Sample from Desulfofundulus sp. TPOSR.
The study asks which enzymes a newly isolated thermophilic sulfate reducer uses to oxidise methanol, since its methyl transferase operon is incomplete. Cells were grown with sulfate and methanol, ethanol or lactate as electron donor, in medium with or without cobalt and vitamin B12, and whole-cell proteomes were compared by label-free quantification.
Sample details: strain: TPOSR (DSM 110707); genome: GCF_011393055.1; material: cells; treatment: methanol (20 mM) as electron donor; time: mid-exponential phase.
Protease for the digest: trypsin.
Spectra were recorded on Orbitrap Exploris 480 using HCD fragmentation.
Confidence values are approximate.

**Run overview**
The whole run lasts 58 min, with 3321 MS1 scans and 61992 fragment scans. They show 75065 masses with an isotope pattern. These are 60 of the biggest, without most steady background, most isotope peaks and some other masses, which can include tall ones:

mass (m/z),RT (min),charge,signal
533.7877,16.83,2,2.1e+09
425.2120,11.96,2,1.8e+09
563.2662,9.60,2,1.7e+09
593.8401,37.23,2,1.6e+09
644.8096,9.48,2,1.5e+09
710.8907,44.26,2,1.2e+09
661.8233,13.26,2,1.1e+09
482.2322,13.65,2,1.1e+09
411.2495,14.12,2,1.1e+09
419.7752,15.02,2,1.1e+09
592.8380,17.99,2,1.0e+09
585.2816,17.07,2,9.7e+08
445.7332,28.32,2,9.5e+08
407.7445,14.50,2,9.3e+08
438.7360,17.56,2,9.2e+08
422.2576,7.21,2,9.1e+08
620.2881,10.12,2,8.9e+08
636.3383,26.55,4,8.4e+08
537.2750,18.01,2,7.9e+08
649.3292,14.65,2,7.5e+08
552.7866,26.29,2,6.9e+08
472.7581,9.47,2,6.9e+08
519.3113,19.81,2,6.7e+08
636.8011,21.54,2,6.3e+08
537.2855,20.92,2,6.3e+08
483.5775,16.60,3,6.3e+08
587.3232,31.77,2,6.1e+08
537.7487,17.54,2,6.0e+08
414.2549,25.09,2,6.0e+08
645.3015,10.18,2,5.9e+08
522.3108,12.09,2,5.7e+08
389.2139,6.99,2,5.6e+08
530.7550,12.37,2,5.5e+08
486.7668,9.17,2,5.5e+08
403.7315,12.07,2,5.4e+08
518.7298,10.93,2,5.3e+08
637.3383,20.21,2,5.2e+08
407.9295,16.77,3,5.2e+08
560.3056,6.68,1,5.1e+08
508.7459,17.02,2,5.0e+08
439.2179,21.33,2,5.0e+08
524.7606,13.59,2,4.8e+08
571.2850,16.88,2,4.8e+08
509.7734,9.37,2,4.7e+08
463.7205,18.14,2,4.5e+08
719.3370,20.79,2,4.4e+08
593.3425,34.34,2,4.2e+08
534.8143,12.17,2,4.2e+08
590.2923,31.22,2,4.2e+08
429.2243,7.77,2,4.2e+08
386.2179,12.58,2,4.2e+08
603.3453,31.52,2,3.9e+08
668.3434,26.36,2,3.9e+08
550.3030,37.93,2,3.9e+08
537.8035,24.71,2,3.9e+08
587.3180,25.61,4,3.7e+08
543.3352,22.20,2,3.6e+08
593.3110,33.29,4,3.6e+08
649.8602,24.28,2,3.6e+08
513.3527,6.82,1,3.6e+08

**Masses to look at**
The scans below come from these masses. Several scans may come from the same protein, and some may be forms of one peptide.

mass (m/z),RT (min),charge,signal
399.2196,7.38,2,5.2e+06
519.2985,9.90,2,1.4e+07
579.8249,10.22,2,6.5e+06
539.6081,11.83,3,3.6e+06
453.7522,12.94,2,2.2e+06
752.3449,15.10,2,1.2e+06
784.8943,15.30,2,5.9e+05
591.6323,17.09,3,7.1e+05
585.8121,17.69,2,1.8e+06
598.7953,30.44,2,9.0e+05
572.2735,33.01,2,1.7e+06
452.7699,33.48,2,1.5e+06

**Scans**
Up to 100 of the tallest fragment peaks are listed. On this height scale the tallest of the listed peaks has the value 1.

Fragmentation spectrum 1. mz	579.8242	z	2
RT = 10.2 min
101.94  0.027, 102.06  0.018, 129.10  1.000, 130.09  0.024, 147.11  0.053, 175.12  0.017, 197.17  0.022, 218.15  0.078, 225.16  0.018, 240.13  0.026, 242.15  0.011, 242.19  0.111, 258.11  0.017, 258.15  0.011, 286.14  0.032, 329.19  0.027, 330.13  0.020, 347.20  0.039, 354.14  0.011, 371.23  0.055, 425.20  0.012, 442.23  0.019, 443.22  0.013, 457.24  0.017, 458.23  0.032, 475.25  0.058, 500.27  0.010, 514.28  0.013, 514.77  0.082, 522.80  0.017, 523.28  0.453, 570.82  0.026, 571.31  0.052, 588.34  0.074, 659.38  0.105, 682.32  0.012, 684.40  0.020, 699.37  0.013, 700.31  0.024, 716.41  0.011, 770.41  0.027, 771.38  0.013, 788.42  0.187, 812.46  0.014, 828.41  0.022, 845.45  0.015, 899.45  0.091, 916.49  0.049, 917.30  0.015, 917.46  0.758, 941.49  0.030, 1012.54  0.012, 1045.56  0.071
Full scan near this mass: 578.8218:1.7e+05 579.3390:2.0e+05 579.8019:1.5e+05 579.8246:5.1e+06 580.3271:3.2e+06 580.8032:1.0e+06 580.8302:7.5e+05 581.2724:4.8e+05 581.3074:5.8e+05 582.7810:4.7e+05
Labelled peaks: 147.11 y1 +K; 218.15 y2 +A; 347.20 y3 +E; 475.25 y4 +Q; 588.34 y5 +L; 659.38 y6 +A; 788.42 y7 +E; 917.46 y8 +E; 1045.56 y9 +K; 523.28 y9^2; 242.19 b2 +IK; 371.23 b3 +E; 500.27 b4 +E; 571.31 b5 +A; 684.40 b6 +L; 812.46 b7 +Q; 941.49 b8 +E; 1012.54 b9 +A; 129.10 y1-H2O; 130.09 y1-NH3; 329.19 y3-H2O; 457.24 y4-H2O; 458.23 y4-NH3; 770.41 y7-H2O; 899.45 y8-H2O; 514.28 y9-H2O^2; 514.77 y9-NH3^2; 225.16 b2-NH3; 570.82 p-H2O^2; 240.13 internal KE-H2O; 242.15 internal LQ; 258.11 internal QE; 258.15 internal KE; 330.13 internal EEA; 442.23 internal EALQ; 102.06 imm(E)
Leading candidate: IKEEALQEAK, secure, 99%
From: Uncharacterized protein (SAMN02745219_02499, A0A1M6J456, Desulfofundulus thermosubterraneus)

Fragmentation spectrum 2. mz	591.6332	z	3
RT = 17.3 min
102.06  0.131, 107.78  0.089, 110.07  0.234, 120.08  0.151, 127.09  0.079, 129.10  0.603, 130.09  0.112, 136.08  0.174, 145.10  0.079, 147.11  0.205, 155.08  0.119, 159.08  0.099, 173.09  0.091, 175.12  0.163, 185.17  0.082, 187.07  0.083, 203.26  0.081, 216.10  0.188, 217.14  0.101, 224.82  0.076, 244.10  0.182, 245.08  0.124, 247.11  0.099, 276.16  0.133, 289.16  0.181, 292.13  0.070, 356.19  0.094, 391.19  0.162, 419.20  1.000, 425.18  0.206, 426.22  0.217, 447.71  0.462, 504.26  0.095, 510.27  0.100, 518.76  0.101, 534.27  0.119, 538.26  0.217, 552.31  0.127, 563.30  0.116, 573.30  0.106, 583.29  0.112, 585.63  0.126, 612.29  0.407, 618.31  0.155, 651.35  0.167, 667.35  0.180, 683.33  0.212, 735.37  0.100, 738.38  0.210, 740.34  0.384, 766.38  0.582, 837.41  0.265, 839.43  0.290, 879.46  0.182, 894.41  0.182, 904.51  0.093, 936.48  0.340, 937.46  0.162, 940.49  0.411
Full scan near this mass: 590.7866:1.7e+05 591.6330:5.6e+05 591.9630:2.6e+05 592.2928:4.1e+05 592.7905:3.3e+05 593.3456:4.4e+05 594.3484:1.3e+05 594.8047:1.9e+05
Labelled peaks: 175.12 y1 +R; 289.16 y3 +GG; 426.22 y4 +H; 612.29 y6 +GE; 683.33 y7 +A; 740.34 y8 +G; 837.41 y9 +P; 419.20 y9^2; 894.41 y10 +G; 447.71 y10^2; 504.26 y11^2 +I; 618.31 y13^2 +ID; 534.27 y16^3 +DHI; 173.09 b2 +TA; 425.18 b4 +DH; 538.26 b5 +I; 651.35 b6 +I; 766.38 b7 +D; 879.46 b8 +I; 936.48 b9 +G; 155.08 b2-H2O; 145.10 a2; 738.38 a7; 585.63 p-H2O^3; 159.08 internal AD-CO; 187.07 internal AD; 102.06 imm(E); 110.07 imm(H)
Leading candidate: TADHIIDIGPGAGEHGGR, secure, 99%
From: UvrABC system protein A (uvrA, A0A1M6C3E3, Desulfofundulus thermosubterraneus)

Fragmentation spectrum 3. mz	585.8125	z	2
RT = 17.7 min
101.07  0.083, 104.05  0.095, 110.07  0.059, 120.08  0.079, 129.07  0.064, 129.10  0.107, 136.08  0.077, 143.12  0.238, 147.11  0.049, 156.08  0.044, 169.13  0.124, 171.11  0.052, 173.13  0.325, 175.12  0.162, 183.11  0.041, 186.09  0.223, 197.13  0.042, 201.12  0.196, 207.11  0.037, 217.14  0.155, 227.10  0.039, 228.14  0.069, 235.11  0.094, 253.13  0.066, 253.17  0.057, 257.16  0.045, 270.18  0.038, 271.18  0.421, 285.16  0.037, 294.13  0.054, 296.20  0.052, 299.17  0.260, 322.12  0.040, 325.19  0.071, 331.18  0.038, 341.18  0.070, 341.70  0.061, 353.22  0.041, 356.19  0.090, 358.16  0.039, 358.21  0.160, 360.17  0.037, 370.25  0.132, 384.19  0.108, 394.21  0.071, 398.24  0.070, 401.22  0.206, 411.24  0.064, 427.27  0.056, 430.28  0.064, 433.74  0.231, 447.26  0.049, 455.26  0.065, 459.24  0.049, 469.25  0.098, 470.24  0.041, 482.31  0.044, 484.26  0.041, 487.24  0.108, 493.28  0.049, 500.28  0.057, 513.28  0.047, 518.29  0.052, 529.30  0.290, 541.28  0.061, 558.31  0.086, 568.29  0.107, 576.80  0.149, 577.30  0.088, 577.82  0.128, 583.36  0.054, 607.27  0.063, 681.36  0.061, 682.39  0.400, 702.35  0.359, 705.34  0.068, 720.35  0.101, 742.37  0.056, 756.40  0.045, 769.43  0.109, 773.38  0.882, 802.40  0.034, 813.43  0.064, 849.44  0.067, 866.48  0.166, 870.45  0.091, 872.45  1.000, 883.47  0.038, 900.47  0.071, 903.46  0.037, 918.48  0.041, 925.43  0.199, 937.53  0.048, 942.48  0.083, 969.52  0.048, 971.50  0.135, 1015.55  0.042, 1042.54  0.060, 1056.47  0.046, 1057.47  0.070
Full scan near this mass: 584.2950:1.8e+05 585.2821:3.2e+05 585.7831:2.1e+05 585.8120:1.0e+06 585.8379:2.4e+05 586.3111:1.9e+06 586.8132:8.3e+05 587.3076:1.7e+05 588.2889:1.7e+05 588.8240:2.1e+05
Labelled peaks: 175.12 y1 +R; 401.22 y3 +PE; 500.28 y4 +V; 702.35 y6 +DS; 773.38 y7 +A; 872.45 y8 +V; 129.07 b2 +GA; 186.09 b3 +G; 299.17 b4 +I; 398.24 b5 +V; 384.19 y3-NH3; 484.26 y9-H2O^2; 101.07 a2; 271.18 a4; 370.25 a5; 576.80 p-H2O^2; 577.30 p-NH3^2; 270.18 internal GIV
Leading candidate: GAGIVADSVPER, secure, 99%
From: Anthranilate synthase component 1 (SAMN02745219_02008, A0A1M6HGA7, Desulfofundulus thermosubterraneus)

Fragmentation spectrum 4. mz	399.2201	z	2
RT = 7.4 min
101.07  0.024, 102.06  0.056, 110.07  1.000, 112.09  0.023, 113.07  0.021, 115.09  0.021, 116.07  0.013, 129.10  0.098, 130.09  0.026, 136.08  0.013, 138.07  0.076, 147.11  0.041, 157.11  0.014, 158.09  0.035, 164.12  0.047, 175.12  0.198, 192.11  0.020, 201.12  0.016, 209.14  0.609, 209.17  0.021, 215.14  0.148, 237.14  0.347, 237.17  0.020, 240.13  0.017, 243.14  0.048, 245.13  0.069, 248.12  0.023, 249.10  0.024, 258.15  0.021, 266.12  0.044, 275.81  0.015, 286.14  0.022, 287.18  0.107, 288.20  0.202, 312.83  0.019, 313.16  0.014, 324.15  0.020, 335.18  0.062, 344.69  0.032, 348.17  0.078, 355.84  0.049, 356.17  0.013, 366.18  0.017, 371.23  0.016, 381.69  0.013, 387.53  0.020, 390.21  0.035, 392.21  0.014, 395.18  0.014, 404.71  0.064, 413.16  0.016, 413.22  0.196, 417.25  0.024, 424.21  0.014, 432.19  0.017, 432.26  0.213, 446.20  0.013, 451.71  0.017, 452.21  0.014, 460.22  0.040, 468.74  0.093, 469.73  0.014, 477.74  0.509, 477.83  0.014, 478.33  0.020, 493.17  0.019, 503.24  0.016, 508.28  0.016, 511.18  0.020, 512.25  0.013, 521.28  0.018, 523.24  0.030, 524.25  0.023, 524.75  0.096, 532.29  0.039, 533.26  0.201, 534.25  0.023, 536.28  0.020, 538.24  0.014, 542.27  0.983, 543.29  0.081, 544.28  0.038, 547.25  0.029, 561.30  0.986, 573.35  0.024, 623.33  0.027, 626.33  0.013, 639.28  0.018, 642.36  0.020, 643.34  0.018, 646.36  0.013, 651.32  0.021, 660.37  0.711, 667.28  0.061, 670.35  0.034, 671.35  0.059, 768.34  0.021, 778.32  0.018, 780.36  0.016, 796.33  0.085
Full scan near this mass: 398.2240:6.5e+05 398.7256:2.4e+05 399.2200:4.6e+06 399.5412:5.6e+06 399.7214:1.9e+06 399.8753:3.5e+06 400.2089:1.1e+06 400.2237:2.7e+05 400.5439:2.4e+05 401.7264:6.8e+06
Labelled peaks: 175.12 y1 +R; 432.26 y4 +GIS; 561.30 y5 +E; 660.37 y6 +V; 237.14 b2 +HV; 366.18 b3 +E; 536.28 b5 +GI; 157.11 y1-H2O; 158.09 y1-NH3; 245.13 y2-NH3; 543.29 y5-H2O; 642.36 y6-H2O; 643.34 y6-NH3; 348.17 b3-H2O; 209.14 a2; 390.21 p-H2O^2; 201.12 internal IS; 240.13 internal GIS-H2O; 258.15 internal GIS; 286.14 internal VEG; 102.06 imm(E); 110.07 imm(H); 112.09 imm(R-NH3)
Leading candidate: HVEGISR, secure, 98%
From: Acetoin utilization deacetylase AcuC (SAMN02745219_02675, A0A1M6JR17, Desulfofundulus thermosubterraneus)

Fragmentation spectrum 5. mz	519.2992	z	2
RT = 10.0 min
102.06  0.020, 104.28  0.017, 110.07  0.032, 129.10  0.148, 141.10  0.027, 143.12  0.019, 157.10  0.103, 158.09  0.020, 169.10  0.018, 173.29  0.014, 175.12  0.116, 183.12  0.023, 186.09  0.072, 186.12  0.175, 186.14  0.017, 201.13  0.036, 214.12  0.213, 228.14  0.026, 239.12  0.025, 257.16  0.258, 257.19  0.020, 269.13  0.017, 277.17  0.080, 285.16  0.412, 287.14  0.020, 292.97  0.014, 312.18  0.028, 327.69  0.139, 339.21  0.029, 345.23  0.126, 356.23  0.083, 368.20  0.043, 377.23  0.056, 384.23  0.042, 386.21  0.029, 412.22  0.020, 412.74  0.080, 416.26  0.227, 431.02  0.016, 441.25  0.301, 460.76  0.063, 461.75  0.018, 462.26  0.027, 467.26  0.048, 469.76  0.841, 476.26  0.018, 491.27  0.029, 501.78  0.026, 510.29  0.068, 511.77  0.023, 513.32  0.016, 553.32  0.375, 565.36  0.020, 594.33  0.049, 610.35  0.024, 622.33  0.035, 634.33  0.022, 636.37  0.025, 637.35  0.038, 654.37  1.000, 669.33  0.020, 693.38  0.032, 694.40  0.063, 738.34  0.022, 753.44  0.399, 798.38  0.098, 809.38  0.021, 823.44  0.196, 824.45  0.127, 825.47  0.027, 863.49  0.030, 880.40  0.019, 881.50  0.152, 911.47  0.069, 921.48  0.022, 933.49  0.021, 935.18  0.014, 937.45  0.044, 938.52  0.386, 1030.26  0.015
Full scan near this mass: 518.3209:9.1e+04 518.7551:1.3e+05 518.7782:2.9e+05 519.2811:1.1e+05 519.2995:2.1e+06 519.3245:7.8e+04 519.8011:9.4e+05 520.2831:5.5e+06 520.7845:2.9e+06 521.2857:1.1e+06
Labelled peaks: 175.12 y1 +R; 345.23 y3 +GL; 416.26 y4 +A; 553.32 y5 +H; 277.17 y5^2; 654.37 y6 +T; 327.69 y6^2; 753.44 y7 +V; 377.23 y7^2; 412.74 y8^2 +A; 881.50 y9 +G; 441.25 y9^2; 938.52 y10 +G; 469.76 y10^2; 157.10 b2 +VG; 214.12 b3 +G; 285.16 b4 +A; 384.23 b5 +V; 622.33 b7 +TH; 158.09 y1-NH3; 460.76 y10-H2O^2; 129.10 a2; 186.12 a3; 257.16 a4; 356.23 a5; 510.29 p-H2O^2; 183.12 internal VT-H2O; 186.09 internal GGA; 201.13 internal VT; 228.14 internal GAV; 239.12 internal TH; 110.07 imm(H)
Leading candidate: VGGAVTHAGLR, secure, 99%
From: Flavodoxin family protein (GFC01_00905, A0A6N7ILK0, Desulfofundulus thermobenzoicus)

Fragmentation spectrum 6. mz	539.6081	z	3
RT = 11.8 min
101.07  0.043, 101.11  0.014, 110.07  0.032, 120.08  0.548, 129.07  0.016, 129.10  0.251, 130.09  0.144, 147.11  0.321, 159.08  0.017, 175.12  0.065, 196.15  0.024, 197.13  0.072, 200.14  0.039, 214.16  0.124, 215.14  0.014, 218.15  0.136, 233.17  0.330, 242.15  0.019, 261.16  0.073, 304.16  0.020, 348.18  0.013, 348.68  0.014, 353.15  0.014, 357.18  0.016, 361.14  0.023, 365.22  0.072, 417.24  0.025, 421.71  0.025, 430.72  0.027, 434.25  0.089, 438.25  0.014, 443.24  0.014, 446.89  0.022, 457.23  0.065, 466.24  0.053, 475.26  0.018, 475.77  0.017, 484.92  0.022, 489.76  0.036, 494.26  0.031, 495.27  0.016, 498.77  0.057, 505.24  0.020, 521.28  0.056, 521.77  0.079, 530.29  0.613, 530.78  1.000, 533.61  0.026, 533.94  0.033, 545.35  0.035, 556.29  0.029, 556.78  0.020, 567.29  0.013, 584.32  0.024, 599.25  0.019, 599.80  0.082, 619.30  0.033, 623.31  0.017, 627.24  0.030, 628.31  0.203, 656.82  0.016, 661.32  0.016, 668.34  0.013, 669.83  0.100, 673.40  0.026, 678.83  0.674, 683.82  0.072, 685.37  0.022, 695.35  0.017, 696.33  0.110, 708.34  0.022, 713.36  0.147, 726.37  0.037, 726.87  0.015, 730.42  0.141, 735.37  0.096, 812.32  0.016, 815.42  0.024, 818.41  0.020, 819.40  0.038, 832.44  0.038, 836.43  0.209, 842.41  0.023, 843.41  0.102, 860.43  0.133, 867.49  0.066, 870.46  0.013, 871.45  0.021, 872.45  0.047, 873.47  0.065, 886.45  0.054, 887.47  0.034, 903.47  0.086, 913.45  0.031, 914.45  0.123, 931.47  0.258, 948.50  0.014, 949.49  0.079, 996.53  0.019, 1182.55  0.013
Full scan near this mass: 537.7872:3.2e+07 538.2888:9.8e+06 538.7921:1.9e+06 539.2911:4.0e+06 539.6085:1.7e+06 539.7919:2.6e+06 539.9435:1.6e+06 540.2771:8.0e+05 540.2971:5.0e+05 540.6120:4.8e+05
Labelled peaks: 175.12 y1 +R; 304.16 y2 +E; 417.24 y3 +I; 545.35 y4 +K; 673.40 y5 +Q; 730.42 y6 +G; 867.49 y7 +H; 434.25 y7^2; 996.53 y8 +E; 498.77 y8^2; 599.80 y10^2 +SD; 628.31 y11^2 +G; 678.83 y12^2 +T; 735.37 y13^2 +L; 261.16 b2 +FL; 489.76 y8-H2O^2; 619.30 y11-H2O^2; 669.83 y12-H2O^2; 726.37 y13-H2O^2; 726.87 y13-NH3^2; 233.17 a2; 533.61 p-H2O^3; 533.94 p-NH3^3; 361.14 internal TGSD; 101.07 imm(Q); 101.11 imm(K); 110.07 imm(H); 120.08 imm(F)
Leading candidate: FLTGSDEHGQKIER, secure, 99%
From: Methionine--tRNA ligase (metG, A0A1M6HVC8, Desulfofundulus thermosubterraneus)

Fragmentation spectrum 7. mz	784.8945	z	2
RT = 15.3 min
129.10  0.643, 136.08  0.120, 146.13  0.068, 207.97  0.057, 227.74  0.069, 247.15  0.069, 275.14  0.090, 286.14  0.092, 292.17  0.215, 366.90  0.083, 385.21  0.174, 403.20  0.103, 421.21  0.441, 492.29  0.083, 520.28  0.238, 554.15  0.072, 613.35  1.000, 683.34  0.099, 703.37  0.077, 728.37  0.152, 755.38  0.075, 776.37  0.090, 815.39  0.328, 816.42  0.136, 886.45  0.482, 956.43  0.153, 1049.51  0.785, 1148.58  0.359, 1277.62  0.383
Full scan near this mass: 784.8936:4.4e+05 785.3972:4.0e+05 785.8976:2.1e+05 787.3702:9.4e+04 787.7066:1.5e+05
Labelled peaks: 613.35 y7; 728.37 y8 +D; 815.39 y9 +S; 886.45 y10 +A; 1049.51 y11 +Y; 1148.58 y12 +V; 1277.62 y13 +E; 292.17 b2 +YK; 421.21 b3 +E; 520.28 b4 +V; 683.34 b5 +Y; 956.43 b8 +ASD; 275.14 b2-NH3; 403.20 b3-H2O; 776.37 p-NH3^2; 136.08 imm(Y)
Leading candidate: YKEVYASDPAAAAGR, secure, 99%
From: Acetoin utilization deacetylase AcuC (SAMN02745219_02675, A0A1M6JR17, Desulfofundulus thermosubterraneus)

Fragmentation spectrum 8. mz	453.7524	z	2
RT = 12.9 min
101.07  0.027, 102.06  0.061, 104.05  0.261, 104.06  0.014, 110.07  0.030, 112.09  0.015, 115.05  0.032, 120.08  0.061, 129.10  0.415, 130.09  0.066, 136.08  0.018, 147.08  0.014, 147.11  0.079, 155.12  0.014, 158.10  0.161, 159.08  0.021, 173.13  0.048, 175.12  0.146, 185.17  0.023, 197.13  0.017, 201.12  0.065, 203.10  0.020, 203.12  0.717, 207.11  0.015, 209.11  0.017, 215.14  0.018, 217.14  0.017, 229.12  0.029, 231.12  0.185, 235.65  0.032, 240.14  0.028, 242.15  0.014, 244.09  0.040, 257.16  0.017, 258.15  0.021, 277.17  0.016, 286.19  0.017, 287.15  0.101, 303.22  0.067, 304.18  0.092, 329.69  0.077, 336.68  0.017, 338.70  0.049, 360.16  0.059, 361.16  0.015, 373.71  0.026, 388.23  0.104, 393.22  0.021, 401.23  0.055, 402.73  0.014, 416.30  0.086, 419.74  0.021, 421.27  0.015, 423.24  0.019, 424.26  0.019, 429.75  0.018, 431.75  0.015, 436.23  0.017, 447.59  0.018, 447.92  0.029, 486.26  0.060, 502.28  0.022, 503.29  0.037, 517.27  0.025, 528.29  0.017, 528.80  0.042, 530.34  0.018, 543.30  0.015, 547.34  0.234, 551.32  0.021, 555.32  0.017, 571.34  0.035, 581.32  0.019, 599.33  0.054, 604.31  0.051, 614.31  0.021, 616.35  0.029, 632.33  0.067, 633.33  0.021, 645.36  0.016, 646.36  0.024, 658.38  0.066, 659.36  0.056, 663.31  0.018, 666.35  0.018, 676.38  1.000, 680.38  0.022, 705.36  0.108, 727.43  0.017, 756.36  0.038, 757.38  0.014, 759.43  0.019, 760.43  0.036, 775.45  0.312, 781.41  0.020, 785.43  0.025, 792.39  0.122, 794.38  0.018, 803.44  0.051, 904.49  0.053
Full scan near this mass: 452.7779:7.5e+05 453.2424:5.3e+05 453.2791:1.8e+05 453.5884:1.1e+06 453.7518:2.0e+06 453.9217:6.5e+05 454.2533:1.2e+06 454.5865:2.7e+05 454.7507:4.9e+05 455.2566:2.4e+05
Labelled peaks: 175.12 y1 +R; 303.22 y2 +K; 416.30 y3 +I; 547.34 y4 +M; 676.38 y5 +E; 338.70 y5^2; 775.45 y6 +V; 388.23 y6^2; 231.12 b2 +MV; 360.16 b3 +E; 286.19 y2-NH3; 658.38 y5-H2O; 659.36 y5-NH3; 329.69 y5-H2O^2; 203.12 a2; 201.12 internal VE-CO; 229.12 internal VE; 102.06 imm(E); 104.05 imm(M); 112.09 imm(R-NH3)
Leading candidate: MVEMIKR, secure, 99%
From: Flavodoxin family protein (GFC01_00905, A0A6N7ILK0, Desulfofundulus thermobenzoicus)

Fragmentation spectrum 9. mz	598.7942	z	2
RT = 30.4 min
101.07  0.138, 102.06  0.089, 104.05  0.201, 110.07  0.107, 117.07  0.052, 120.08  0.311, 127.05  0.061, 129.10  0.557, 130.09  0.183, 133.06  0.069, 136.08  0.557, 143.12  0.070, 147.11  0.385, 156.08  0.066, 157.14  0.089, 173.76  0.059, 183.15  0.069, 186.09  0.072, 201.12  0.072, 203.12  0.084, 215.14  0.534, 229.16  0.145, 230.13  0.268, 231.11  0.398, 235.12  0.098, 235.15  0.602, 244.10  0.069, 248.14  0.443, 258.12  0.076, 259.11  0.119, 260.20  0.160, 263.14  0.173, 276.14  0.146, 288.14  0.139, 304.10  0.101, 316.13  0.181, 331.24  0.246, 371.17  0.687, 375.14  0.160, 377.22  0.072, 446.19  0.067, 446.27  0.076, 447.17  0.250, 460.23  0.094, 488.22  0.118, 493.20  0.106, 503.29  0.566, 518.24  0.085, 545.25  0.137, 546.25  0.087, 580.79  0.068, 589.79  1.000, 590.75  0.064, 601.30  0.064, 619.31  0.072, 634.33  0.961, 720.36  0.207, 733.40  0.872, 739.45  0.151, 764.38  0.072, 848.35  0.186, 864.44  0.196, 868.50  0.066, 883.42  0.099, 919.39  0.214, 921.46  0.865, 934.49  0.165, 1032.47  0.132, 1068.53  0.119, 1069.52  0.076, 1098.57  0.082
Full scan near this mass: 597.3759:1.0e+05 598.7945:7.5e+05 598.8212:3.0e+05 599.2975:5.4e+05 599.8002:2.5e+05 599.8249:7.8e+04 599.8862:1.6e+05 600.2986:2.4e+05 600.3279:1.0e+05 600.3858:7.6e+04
Labelled peaks: 147.11 y1 +K; 260.20 y2 +L; 331.24 y3 +A; 446.27 y4 +D; 503.29 y5 +G; 634.33 y6 +M; 733.40 y7 +V; 864.44 y8 +M; 921.46 y9 +G; 1068.53 y10 +F; 276.14 b2 +QF; 129.10 y1-H2O; 130.09 y1-NH3; 258.12 b2-H2O; 259.11 b2-NH3; 316.13 b3-NH3; 446.19 b4-H2O; 447.17 b4-NH3; 545.25 b5-H2O; 546.25 b5-NH3; 848.35 b8-H2O; 919.39 b9-H2O; 1032.47 b10-H2O; 101.07 a1; 248.14 a2; 589.79 p-H2O^2; 244.10 internal GDA; 288.14 internal GMV; 304.10 internal MGD; 375.14 internal MGDA; 104.05 imm(M); 120.08 imm(F)
Leading candidate: QFGMVMGDALK, probable, 90%
From: Uncharacterized protein (SAMN02745219_02499, A0A1M6J456, Desulfofundulus thermosubterraneus)

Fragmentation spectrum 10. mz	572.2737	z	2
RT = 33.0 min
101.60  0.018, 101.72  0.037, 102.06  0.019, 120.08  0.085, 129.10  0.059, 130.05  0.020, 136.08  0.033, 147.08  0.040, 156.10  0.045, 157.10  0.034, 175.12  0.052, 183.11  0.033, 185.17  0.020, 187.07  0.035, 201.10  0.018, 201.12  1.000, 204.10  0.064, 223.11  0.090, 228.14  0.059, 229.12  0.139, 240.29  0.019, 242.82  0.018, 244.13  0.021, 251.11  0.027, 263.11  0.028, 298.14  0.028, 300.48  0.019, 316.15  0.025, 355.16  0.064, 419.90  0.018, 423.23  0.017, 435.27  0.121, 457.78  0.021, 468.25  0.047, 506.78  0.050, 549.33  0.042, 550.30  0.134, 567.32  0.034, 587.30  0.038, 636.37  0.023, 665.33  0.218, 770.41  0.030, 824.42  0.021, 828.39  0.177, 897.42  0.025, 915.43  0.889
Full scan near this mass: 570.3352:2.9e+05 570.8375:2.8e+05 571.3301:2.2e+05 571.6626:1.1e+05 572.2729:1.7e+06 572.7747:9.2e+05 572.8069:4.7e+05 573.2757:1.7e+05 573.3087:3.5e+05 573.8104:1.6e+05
Labelled peaks: 175.12 y1 +R; 435.27 y3 +FI; 550.30 y4 +D; 665.33 y5 +D; 828.39 y6 +Y; 915.43 y7 +S; 229.12 b2 +DI; 316.15 b3 +S; 897.42 y7-H2O; 298.14 b3-H2O; 201.12 a2; 263.11 internal DF; 120.08 imm(F); 136.08 imm(Y)
Leading candidate: DISYDDFIR, secure, 99%
From: Methionine--tRNA ligase (metG, A0A1M6HVC8, Desulfofundulus thermosubterraneus)

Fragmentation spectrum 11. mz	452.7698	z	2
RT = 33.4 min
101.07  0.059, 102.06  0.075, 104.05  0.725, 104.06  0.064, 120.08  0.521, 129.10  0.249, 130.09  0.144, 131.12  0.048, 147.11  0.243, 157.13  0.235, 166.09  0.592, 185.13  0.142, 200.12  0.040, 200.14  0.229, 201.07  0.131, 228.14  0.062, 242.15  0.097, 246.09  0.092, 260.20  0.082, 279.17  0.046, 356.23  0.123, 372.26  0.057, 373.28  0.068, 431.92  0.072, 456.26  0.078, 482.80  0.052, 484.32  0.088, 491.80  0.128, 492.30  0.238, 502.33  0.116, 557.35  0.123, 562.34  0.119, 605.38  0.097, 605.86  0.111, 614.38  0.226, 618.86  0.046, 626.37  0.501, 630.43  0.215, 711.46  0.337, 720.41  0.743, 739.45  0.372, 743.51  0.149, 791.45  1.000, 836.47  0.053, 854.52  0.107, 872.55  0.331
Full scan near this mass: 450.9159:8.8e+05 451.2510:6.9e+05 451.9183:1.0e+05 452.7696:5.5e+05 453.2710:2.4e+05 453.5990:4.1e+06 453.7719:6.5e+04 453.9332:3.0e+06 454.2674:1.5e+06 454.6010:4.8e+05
Labelled peaks: 166.09 y1 +F; 279.17 y2 +L; 492.30 y4 +GR; 720.41 y6 +EV; 791.45 y7 +A; 185.13 b2 +LA; 626.37 b6; 739.45 b7 +L; 157.13 a2; 711.46 a7; 102.06 imm(E); 120.08 imm(F)
Leading candidate: LAEVGRLF, secure, 98%
From: Long-chain acyl-CoA synthetase (SAMN02745219_00613, A0A1M6CA25, Desulfofundulus thermosubterraneus)

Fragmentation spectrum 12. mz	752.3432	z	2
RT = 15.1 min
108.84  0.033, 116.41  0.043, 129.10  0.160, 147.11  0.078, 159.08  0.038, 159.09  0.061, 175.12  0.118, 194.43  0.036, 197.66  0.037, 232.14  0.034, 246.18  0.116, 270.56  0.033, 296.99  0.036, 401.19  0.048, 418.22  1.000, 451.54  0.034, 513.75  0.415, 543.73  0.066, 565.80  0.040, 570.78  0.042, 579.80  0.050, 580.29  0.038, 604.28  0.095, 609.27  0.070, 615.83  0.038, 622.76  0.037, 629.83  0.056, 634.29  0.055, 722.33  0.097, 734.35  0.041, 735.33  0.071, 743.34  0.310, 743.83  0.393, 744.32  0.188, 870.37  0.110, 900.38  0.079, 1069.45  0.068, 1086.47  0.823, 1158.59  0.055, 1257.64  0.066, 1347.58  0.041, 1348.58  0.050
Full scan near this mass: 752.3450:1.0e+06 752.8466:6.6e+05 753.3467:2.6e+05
Labelled peaks: 175.12 y1 +R; 232.14 y2 +G; 418.22 y3 +W; 604.28 y5 +AD; 870.37 y7 +HE; 513.75 y8^2 +R; 159.08 b2 +SA; 634.29 b6; 900.38 b8 +HE; 1086.47 b10 +AD; 543.73 b10^2; 401.19 y3-NH3; 1069.45 b10-NH3; 743.34 p-H2O^2; 743.83 p-NH3^2; 159.09 imm(W)
Leading candidate: SAGFDRHEADWGR, secure, 99%
From: Acetoin utilization deacetylase AcuC (SAMN02745219_02675, A0A1M6JR17, Desulfofundulus thermosubterraneus)

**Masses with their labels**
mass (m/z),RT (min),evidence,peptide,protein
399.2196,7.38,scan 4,HVEGISR,Acetoin utilization deacetylase AcuC (A0A1M6JR17)
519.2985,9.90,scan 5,VGGAVTHAGLR,Flavodoxin family protein (A0A6N7ILK0)
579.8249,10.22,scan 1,IKEEALQEAK,Uncharacterized protein (A0A1M6J456)
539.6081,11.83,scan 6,FLTGSDEHGQKIER,metG
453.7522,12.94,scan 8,MVEMIKR,Flavodoxin family protein (A0A6N7ILK0)
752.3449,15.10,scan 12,SAGFDRHEADWGR,Acetoin utilization deacetylase AcuC (A0A1M6JR17)
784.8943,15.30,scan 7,YKEVYASDPAAAAGR,Acetoin utilization deacetylase AcuC (A0A1M6JR17)
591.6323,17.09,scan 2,TADHIIDIGPGAGEHGGR,uvrA
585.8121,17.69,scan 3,GAGIVADSVPER,Anthranilate synthase component 1 (A0A1M6HGA7)
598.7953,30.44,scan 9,QFGMVMGDALK,Uncharacterized protein (A0A1M6J456)
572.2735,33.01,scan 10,DISYDDFIR,metG
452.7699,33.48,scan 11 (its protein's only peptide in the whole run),LAEVGRLF,Long-chain acyl-CoA synthetase (A0A1M6CA25) (rests on one peptide)

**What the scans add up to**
- Scans 1 and 9: 2 peptides of Uncharacterized protein (SAMN02745219_02499, A0A1M6J456, Desulfofundulus thermosubterraneus). These scans cover residues 228-248 of its 256 residues.
- Scans 4, 7 and 12: 3 peptides of Acetoin utilization deacetylase AcuC (SAMN02745219_02675, A0A1M6JR17, Desulfofundulus thermosubterraneus). These scans cover residues 9-23, 158-164 and 185-197 of its 250 residues.
- Scans 5 and 8: 2 peptides of Flavodoxin family protein (GFC01_00905, A0A6N7ILK0, Desulfofundulus thermobenzoicus). These scans cover residues 115-125 and 198-204 of its 208 residues.
- Scans 6 and 10: 2 peptides of Methionine--tRNA ligase (metG, A0A1M6HVC8, Desulfofundulus thermosubterraneus). These scans cover residues 45-58 and 86-94 of its 517 residues.